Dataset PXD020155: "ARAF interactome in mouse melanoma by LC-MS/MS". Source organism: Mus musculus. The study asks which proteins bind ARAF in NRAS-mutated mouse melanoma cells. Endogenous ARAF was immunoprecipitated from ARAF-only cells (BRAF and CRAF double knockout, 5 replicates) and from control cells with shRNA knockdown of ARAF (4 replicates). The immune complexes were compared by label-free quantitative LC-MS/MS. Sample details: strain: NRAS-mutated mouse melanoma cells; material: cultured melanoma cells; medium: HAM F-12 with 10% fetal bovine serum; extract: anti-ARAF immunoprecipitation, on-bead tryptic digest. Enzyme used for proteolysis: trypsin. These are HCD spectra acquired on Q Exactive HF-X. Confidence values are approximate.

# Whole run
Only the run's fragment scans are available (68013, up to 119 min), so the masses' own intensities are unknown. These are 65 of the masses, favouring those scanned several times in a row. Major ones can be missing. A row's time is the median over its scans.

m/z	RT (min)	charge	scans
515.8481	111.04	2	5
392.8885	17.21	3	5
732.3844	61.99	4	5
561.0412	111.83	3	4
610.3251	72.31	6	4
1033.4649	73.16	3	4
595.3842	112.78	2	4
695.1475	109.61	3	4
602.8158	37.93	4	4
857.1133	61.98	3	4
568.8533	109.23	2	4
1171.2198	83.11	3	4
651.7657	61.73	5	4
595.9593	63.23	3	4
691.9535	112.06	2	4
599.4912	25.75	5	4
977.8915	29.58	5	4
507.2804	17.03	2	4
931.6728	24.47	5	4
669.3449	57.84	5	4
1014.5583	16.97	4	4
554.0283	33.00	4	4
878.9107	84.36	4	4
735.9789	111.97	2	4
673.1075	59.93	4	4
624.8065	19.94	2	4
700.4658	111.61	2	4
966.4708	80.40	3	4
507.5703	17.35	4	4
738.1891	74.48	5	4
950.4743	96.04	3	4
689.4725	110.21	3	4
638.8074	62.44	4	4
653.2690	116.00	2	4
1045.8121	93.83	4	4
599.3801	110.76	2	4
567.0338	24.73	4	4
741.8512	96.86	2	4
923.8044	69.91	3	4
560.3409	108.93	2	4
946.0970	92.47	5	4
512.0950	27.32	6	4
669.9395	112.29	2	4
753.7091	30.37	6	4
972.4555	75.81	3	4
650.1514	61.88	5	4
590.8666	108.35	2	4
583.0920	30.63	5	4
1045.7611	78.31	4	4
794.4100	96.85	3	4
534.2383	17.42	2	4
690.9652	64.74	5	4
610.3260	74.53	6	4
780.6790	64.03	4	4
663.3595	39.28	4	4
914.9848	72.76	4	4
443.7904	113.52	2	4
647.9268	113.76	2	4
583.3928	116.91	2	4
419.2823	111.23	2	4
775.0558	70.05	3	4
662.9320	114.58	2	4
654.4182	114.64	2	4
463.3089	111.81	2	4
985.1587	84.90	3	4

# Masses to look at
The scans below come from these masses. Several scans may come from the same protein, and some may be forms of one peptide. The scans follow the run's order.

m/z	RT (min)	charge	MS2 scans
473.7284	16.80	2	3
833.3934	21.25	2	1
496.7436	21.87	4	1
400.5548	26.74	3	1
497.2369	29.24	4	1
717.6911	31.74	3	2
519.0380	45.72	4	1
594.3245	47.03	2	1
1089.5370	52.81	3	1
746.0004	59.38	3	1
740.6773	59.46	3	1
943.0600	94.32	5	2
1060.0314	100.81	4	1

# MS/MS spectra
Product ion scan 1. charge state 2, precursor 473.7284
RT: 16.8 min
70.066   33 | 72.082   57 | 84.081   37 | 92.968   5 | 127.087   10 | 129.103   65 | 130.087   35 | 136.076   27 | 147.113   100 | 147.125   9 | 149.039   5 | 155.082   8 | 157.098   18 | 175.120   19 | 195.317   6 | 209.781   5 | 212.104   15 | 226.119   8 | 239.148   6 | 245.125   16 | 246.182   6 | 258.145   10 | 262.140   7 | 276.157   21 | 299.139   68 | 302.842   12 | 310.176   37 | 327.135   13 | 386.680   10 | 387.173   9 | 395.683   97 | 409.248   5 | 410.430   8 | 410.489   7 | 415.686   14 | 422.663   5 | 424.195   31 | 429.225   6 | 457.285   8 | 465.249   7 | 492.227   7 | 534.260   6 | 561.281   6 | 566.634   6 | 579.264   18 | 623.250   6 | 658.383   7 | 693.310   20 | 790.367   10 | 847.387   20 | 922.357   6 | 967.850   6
Sequence: VGPNSSEEK - confident
Protein: Fragile X messenger ribonucleoprotein 1 (Fmr1, P35922)
Identified fragments: {"y1": 147.11, "y2": 276.16, "y4": 492.23, "y5": 579.26, "y6": 693.31, "y7": 790.37, "y7^2+": 395.68, "y8": 847.39, "y8^2+": 424.20, "b2": 157.10, "y1-17": 130.09, "y2-18": 258.15, "y7-18^2+": 386.68, "y7-17^2+": 387.17, "y8-17^2+": 415.69, "a2": 129.10, "internal-GP-28": 127.09, "internal-GP": 155.08, "internal-PN": 212.10, "internal-PNS": 299.14, "immonium P": 70.07, "immonium V": 72.08, "immonium K-17": 84.08}

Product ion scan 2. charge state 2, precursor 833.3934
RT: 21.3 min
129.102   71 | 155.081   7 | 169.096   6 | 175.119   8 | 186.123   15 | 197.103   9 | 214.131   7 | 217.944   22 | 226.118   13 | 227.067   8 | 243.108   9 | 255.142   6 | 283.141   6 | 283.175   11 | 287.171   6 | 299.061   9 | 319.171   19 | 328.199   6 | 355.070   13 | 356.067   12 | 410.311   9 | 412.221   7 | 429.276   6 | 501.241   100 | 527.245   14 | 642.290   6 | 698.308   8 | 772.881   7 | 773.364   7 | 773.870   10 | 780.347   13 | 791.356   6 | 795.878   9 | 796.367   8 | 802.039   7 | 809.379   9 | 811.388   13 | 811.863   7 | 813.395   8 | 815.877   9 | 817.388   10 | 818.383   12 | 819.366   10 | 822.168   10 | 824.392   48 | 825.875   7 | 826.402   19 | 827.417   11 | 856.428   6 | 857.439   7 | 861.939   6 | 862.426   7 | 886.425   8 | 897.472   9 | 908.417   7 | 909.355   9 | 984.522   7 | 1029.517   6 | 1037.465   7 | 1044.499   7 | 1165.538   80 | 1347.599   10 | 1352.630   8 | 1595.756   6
Sequence: GRTADGSLQSASSEGSR - probable
Protein: Fragile X messenger ribonucleoprotein 1 (Fmr1, P35922)
Identified fragments: {"y1": 175.12, "y3": 319.17, "y8": 780.35, "y9": 908.42, "y12": 1165.54, "b2": 214.13, "b5": 501.24, "b9": 886.43, "b11": 1044.50, "b14": 1347.60, "y16-18^2+": 795.88, "y16-17^2+": 796.37, "b2-17": 197.10, "precursor-18^2+": 824.39}

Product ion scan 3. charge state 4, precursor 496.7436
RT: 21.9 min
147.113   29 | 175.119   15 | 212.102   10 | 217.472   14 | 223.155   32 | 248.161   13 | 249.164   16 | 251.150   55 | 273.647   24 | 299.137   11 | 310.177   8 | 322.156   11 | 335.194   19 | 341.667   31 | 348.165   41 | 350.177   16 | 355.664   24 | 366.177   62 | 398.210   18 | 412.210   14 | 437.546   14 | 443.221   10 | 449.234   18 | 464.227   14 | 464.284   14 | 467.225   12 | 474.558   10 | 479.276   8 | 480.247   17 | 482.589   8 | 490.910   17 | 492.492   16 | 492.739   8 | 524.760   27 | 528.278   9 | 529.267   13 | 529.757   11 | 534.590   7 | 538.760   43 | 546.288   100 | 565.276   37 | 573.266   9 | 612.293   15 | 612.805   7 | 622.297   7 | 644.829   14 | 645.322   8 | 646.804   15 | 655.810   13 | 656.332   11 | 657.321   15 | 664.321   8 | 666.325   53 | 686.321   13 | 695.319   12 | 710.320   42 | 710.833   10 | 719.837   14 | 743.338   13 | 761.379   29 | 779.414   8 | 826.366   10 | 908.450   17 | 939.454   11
Sequence: HLDTKENTHFSQPNSTK - confident
Protein: Fragile X messenger ribonucleoprotein 1 (Fmr1, P35922)
Identified fragments: {"y1": 147.11, "y2": 248.16, "y3": 335.19, "y4": 449.23, "y5": 546.29, "y5^2+": 273.65, "y7": 761.38, "y8": 908.45, "y12^2+": 695.32, "b2": 251.15, "b3": 366.18, "b4": 467.23, "b8": 939.45, "b9^2+": 538.76, "b10^2+": 612.29, "b11^2+": 655.81, "b11^3+": 437.55, "b12^2+": 719.84, "y5-18": 528.28, "y5-17": 529.27, "y6-18": 656.33, "y6-17": 657.32, "y11-17^2+": 622.30, "y12-18^2+": 686.32, "b3-18": 348.17, "b9-18^2+": 529.76, "b11-18^2+": 646.80, "b12-18^2+": 710.83, "a2": 223.16, "precursor-17^4+": 492.49, "internal-PN": 212.10, "internal-PNS": 299.14, "precursor-17^4+ 13C": 492.74}

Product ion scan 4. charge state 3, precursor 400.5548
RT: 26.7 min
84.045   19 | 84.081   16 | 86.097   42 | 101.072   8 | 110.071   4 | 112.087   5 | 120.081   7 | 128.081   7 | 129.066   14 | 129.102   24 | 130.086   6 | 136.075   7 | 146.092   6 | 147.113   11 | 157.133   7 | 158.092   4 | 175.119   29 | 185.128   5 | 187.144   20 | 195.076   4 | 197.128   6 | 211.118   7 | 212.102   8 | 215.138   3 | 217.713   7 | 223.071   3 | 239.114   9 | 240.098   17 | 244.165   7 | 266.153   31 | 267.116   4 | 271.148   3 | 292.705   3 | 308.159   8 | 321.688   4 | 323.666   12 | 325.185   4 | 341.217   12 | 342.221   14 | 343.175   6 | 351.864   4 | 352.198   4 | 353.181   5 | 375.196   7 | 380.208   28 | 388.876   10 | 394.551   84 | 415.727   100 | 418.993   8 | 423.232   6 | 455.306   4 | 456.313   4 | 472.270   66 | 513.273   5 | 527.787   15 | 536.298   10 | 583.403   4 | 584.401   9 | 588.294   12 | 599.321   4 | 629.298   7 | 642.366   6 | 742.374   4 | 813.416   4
Sequence: QQIALDRAER - confident
Protein: UBX domain-containing protein 4 (Ubxn4, Q8VCH8)
Identified fragments: {"y1": 175.12, "y3": 375.20, "y4^2+": 266.15, "y5^2+": 323.67, "y6^2+": 380.21, "y7^2+": 415.73, "y8^2+": 472.27, "y9^2+": 536.30, "b9^2+": 513.27, "y1-17": 158.09, "y5-17": 629.30, "y7-17": 813.42, "y9-17^2+": 527.79, "b2-18": 239.11, "b2-17": 240.10, "b3-18": 352.20, "b3-17": 353.18, "b4-18": 423.23, "a1": 101.07, "precursor-18^3+": 394.55, "internal-IA-28": 157.13, "internal-IA": 185.13, "immonium E-18": 84.05, "immonium L/I": 86.10, "immonium R-17": 112.09}

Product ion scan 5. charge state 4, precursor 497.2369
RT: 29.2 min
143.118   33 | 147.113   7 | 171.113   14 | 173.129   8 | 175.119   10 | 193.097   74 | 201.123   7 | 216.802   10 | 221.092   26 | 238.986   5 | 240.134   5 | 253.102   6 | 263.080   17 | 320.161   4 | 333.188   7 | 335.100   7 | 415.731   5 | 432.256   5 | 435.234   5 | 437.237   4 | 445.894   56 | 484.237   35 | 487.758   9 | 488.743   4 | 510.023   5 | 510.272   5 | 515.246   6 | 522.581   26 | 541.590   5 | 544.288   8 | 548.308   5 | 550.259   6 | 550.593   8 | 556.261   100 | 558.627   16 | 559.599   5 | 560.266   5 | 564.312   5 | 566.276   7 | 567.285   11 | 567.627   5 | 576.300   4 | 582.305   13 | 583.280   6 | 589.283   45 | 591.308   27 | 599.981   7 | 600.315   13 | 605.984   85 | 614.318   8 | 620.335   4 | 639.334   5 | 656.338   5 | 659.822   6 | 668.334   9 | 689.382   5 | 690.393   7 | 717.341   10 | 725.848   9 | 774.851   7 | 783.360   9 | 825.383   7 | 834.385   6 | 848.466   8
Sequence: GYVTDDGQGMGR(me)GSRPYR - unlikely; or GYVTDDGQGMGRGSR(me)PYR - unlikely
Positional isomers that this scan does not fully resolve.
Protein: Fragile X messenger ribonucleoprotein 1 (Fmr1, P35922), if the peptide is right
Identified fragments, assuming the first: {"y1": 175.12, "y3": 435.23, "y12^2+": 668.33, "y12^3+": 445.89, "y13^2+": 725.85, "y13^3+": 484.24, "y14^2+": 783.36, "y14^3+": 522.58, "y15^3+": 556.26, "y16^3+": 589.28, "b2": 221.09, "b3": 320.16, "b16^3+": 550.26, "y10-17^2+": 567.29, "y12-17^2+": 659.82, "y13-17^2+": 717.34, "y14-17^2+": 774.85, "y15-17^2+": 825.38, "a2": 193.10, "internal-VT-28": 173.13, "internal-VT": 201.12, "b16^3+ 13C": 550.59}

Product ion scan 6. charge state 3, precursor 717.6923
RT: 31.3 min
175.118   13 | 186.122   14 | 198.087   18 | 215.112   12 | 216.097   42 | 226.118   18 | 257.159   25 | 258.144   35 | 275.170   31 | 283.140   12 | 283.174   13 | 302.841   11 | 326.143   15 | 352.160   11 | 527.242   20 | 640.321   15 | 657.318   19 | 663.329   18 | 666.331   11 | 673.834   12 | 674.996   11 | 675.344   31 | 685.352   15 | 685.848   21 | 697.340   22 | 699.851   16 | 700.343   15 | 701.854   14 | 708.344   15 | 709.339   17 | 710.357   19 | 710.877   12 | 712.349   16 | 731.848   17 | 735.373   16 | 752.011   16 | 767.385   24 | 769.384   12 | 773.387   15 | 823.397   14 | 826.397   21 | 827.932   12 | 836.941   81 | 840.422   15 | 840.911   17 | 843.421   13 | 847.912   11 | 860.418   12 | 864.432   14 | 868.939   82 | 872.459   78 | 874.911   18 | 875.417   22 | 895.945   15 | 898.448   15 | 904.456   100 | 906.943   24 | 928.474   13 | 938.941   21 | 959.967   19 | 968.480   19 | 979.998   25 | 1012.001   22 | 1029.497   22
Sequence: GASQAGM(ox)LAPGTRRDIYDQK - probable
Protein: Calponin-3 (Cnn3, Q9DAW9)
Identified fragments: {"y2": 275.17, "y12^2+": 710.36, "y14^2+": 840.42, "y15^2+": 868.94, "y16^2+": 904.46, "y17^2+": 968.48, "y18^2+": 1012.00, "b3": 216.10, "b14^2+": 685.85, "b18^2+": 938.94, "y2-18": 257.16, "y2-17": 258.14, "y11-17^2+": 666.33, "y12-17^2+": 701.85, "y15-64^2+": 836.94, "y15-17^2+": 860.42, "y16-64^2+": 872.46, "y16-17^2+": 895.95, "y17-17^2+": 959.97, "y18-64^2+": 980.00, "b3-18": 198.09, "b4-18": 326.14, "internal-APG": 226.12}

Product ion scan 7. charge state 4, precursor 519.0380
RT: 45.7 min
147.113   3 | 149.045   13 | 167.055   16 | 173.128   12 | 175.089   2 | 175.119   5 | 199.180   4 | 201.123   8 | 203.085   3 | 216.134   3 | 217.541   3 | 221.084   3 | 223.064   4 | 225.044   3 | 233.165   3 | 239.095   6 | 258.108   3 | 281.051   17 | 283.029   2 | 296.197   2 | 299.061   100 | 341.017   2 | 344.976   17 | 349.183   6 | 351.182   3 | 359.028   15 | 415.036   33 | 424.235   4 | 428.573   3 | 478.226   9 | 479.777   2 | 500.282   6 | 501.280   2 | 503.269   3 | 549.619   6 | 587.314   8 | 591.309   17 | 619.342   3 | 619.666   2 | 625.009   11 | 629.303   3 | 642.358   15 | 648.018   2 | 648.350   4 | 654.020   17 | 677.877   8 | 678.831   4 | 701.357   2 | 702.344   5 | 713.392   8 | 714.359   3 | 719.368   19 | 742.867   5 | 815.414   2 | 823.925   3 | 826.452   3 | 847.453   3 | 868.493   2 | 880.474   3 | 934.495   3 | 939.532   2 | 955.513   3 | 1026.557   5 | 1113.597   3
Sequence: LSLILRNEEASKQLESSR - confident
Protein: Fragile X messenger ribonucleoprotein 1 (Fmr1, P35922)
Identified fragments: {"y1": 175.12, "y3": 349.18, "y4": 478.23, "y5": 591.31, "y6": 719.37, "y7^2+": 424.24, "y8": 934.50, "y9^2+": 503.27, "y14^2+": 823.93, "y14^3+": 549.62, "y15^2+": 880.47, "y15^3+": 587.31, "y16^3+": 625.01, "y17^3+": 654.02, "b2": 201.12, "y6-18": 701.36, "y6-17": 702.34, "y6-18^2+": 351.18, "y14-17^2+": 815.41, "b3-18": 296.20, "a2": 173.13}

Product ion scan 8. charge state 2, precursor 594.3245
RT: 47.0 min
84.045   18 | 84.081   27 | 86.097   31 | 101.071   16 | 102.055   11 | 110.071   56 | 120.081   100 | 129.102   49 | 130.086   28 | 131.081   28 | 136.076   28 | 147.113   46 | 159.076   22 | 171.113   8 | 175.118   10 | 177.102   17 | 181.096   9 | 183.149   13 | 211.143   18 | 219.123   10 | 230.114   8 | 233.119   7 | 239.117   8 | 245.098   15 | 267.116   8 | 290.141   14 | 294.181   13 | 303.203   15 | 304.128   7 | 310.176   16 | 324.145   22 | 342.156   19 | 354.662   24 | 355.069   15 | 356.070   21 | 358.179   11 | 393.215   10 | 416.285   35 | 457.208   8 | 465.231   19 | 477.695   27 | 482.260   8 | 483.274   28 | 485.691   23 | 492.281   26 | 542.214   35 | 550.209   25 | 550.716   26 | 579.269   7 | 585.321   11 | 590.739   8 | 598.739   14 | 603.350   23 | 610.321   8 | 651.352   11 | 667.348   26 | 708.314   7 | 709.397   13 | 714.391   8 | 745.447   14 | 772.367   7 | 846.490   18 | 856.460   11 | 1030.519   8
Sequence: GFHTTIDIGVK - confident
Protein: Calponin-3 (Cnn3, Q9DAW9)
Identified fragments: {"y1": 147.11, "y3": 303.20, "y4": 416.29, "y7": 745.45, "y8": 846.49, "y9^2+": 492.28, "b3": 342.16, "b7": 772.37, "y1-18": 129.10, "y1-17": 130.09, "y9-18^2+": 483.27, "b3-18": 324.15, "a2": 177.10, "precursor-18^2+": 585.32, "immonium K-17": 84.08, "immonium L/I": 86.10, "immonium H": 110.07, "immonium F": 120.08}
Likely also present: SASSFVQTSFK (2+, m/z 594.80): b2 159.08, y2 294.18, y4 482.26, y5 610.32, y7 856.46, y9 1030.52

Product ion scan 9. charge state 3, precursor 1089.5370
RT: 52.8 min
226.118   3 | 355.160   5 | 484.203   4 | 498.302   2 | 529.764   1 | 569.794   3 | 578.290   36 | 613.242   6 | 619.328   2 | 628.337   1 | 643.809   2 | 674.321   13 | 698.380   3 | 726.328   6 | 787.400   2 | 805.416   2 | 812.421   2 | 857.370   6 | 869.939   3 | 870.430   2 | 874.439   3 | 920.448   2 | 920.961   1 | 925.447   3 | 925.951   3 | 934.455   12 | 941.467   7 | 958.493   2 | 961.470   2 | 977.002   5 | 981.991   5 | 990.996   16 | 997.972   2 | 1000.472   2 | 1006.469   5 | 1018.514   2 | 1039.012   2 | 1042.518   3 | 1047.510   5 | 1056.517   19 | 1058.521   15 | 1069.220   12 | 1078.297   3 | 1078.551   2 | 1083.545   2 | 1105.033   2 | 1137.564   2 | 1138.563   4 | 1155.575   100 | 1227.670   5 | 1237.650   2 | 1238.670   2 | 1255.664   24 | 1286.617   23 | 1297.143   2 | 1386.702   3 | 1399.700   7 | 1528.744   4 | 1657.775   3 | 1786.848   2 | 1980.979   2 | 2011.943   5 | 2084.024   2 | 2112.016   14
Sequence: VRIEAENEKSVPQEEEIMPPSSLPSNNSR - confident
Protein: Fragile X messenger ribonucleoprotein 1 (Fmr1, P35922)
Identified fragments: {"y6": 674.32, "y7": 787.40, "y8": 874.44, "y9": 961.47, "y10": 1058.52, "y10^2+": 529.76, "y11": 1155.58, "y11^2+": 578.29, "y12": 1286.62, "y12^2+": 643.81, "y13": 1399.70, "y14": 1528.74, "y15": 1657.78, "y16": 1786.85, "y18": 2011.94, "y18^2+": 1006.47, "b4": 498.30, "b6": 698.38, "b7": 812.42, "b8": 941.47, "b11": 1255.66, "b11^2+": 628.34, "b14^2+": 805.42, "b15^2+": 869.94, "b16^2+": 934.46, "b17": 1980.98, "b17^2+": 991.00, "b18": 2112.02, "b18^2+": 1056.52, "b19^2+": 1105.03, "b23^2+": 1297.14, "y11-18": 1137.56, "y18-17^2+": 997.97, "b10-18^2+": 569.79, "b11-18": 1237.65, "b11-18^2+": 619.33, "b16-18^2+": 925.45, "b16-17^2+": 925.95, "b17-18^2+": 981.99, "b18-18^2+": 1047.51, "a11": 1227.67, "a18": 2084.02, "precursor-18^3+": 1083.55, "internal-PQ": 226.12, "internal-PQE": 355.16, "internal-PQEE": 484.20, "internal-PQEEE": 613.24, "internal-PQEEEI": 726.33}

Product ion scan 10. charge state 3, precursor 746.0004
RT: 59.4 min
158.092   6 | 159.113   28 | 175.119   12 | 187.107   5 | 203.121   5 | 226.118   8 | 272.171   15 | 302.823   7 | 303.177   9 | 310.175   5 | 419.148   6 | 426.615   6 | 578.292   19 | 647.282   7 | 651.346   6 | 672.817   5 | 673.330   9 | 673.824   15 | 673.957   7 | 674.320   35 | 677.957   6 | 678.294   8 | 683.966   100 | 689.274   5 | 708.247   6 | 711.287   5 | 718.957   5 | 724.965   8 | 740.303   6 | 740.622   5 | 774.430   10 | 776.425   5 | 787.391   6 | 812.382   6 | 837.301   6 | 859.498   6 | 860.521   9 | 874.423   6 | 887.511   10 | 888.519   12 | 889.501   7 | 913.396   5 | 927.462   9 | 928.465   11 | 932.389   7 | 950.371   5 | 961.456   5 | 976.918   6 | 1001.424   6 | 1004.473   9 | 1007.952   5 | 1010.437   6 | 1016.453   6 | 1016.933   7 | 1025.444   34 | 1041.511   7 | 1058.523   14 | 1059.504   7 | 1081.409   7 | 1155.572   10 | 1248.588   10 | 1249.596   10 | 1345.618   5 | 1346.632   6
Compared with scan 9, this peptide measures about 1030.61 Da lighter. Shared peaks include scan 9's y6, y7, y8, y9, y10, y11 and y11^2+. Moved by the same mass: scan 9's b17 to 950.37 (b8 here), b18 to 1081.41 (b9 here).
Sequence: SVPQEEEIMPPSSLPSNNSR with a calcium ion in place of two protons (+37.947 Da) (unlocalised) - probable
Protein: Fragile X messenger ribonucleoprotein 1 (Fmr1, P35922)
Identified fragments: {"y1": 175.12, "y6": 674.32, "y7": 787.39, "y8": 874.42, "y9": 961.46, "y10": 1058.52, "y11": 1155.57, "y11^2+": 578.29, "y17^2+": 976.92, "y18^2+": 1025.44, "y18^3+": 683.97, "b2": 187.11, "b7": 837.30, "b8": 950.37, "b9": 1081.41, "y1-17": 158.09, "y10-17": 1041.51, "y18-18^2+": 1016.45, "y18-17^2+": 1016.93, "a2": 159.11}

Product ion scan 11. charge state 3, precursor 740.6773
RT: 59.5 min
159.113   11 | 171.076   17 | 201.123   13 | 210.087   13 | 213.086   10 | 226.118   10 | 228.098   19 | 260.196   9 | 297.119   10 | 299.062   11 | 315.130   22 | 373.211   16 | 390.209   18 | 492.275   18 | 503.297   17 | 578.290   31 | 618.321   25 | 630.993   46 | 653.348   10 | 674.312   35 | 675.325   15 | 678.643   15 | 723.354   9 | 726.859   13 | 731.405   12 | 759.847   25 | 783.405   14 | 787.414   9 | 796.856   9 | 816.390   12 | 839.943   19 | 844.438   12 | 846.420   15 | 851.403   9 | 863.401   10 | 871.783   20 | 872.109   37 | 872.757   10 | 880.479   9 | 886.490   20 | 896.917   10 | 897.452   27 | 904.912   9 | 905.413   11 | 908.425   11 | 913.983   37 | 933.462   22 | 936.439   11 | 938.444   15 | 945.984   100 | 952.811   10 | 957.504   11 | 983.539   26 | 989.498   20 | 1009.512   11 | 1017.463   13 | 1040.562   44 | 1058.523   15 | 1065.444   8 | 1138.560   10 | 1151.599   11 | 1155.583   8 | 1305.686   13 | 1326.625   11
Sequence: SVPQEEEIMPPSSLPSNNSR with a sodium ion in place of a proton (+21.982 Da); the site is not settled - possible
Protein: Fragile X messenger ribonucleoprotein 1 (Fmr1, P35922), if the peptide is right
Identified fragments: {"y6": 674.31, "y7": 787.41, "y10": 1058.52, "y11": 1155.58, "y11^2+": 578.29, "y16^2+": 904.91, "y18^2+": 1017.46, "y18^3+": 678.64, "b9": 1065.44, "y11-17": 1138.56, "a2": 159.11, "y16^2+ 13C": 905.41}

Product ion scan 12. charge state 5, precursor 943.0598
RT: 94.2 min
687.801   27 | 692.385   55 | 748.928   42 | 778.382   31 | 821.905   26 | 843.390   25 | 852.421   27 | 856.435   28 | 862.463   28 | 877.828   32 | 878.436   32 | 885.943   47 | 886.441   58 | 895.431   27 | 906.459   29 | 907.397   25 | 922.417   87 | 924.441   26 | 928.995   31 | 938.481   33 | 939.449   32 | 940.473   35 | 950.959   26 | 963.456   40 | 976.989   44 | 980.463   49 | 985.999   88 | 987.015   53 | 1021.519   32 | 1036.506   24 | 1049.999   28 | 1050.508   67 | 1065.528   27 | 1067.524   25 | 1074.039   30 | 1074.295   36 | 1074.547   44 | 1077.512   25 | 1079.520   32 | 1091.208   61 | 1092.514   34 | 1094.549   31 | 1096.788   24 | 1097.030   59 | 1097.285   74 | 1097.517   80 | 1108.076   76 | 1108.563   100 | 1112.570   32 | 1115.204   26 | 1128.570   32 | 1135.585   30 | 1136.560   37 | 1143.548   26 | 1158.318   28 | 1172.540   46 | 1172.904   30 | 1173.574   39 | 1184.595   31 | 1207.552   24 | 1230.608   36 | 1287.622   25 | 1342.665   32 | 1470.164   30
Sequence: unassigned

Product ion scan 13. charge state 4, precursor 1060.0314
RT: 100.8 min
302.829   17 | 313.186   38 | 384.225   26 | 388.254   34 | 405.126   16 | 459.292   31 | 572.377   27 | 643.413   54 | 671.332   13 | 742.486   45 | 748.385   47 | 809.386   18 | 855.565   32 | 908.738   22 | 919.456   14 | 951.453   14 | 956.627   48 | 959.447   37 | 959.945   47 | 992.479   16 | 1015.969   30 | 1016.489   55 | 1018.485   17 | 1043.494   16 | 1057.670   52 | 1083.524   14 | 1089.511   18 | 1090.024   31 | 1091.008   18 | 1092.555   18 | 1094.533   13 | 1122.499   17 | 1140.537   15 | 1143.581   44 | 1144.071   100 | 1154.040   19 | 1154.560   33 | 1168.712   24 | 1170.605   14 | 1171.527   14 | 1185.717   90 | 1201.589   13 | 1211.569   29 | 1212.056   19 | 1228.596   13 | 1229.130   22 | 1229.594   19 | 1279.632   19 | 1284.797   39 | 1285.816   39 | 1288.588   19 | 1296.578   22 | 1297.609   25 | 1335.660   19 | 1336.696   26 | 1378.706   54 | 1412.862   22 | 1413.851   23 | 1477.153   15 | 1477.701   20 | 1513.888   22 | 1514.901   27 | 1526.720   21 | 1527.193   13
Sequence: AIQAYGM(ox)KPHDIFEANDLFEN(deam)GNMTQVQTTLVALAGLAK - likely; or AIQAYGM(ox)KPHDIFEANDLFENGN(deam)MTQVQTTLVALAGLAK - unlikely; or AIQAYGM(ox)KPHDIFEANDLFENGNMTQVQTTLVALAGLAK at M+1 - unlikely; or AIQAYGM(ox)KPHDIFEAN(deam)DLFENGNMTQVQTTLVALAGLAK - unlikely
Protein: Calponin-3 (Cnn3, Q9DAW9)
Identified fragments, assuming the first: {"y4": 388.25, "y5": 459.29, "y6": 572.38, "y7": 643.41, "y8": 742.49, "y9": 855.57, "y10": 956.63, "y11": 1057.67, "y12": 1185.72, "y13": 1284.80, "y14": 1412.86, "y15": 1513.89, "b3": 313.19, "b4": 384.23, "b11": 1228.60, "b12^2+": 671.33, "b14^2+": 809.39, "b17^2+": 959.45, "b18^2+": 1015.97, "b19^2+": 1089.51, "b20^2+": 1154.04, "b21^2+": 1211.57, "b24^3+": 908.74, "b26^2+": 1477.15, "b27^2+": 1526.72, "y12-17": 1168.71, "b23-17^2+": 1288.59, "b17^2+ 13C": 959.95, "b11 13C": 1229.59, "y15 13C": 1514.90}

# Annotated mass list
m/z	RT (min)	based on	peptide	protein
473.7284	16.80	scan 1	VGPNSSEEK	Fmr1
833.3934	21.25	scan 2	GRTADGSLQSASSEGSR	Fmr1
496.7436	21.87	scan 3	HLDTKENTHFSQPNSTK	Fmr1
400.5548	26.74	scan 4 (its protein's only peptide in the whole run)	QQIALDRAER	Ubxn4 (rests on one peptide)
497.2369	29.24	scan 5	GYVTDDGQGMGR(me)GSRPYR (only a guess)	Fmr1, if the peptide is right
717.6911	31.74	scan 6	GASQAGM(ox)LAPGTRRDIYDQK	Cnn3
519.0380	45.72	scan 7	LSLILRNEEASKQLESSR	Fmr1
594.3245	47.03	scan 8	GFHTTIDIGVK	Cnn3
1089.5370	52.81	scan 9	VRIEAENEKSVPQEEEIMPPSSLPSNNSR	Fmr1
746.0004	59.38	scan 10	SVPQEEEIMPPSSLPSNNSR, carrying a calcium ion in place of two protons (+37.947 Da) at an undetermined site	Fmr1
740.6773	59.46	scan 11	SVPQEEEIMPPSSLPSNNSR, carrying a sodium ion in place of a proton (+21.982 Da) at an undetermined site (only a guess)	Fmr1, if the peptide is right
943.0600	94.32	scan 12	unknown	-
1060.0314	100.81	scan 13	AIQAYGM(ox)KPHDIFEANDLFEN(deam)GNMTQVQTTLVALAGLAK (modification uncertain)	Cnn3

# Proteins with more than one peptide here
- Scans 1, 2, 3, 7, 9 and 10: 6 peptides of Fragile X messenger ribonucleoprotein 1 (Fmr1, P35922). These scans cover residues 196-213, 316-353, 355-371 and 570-586 of its 614 residues. Scans 5 and 11 may belong here too.
- Scans 6, 8 and 13: 3 peptides of Calponin-3 (Cnn3, Q9DAW9). These scans cover residues 92-130, 133-143 and 213-232 of its 330 residues.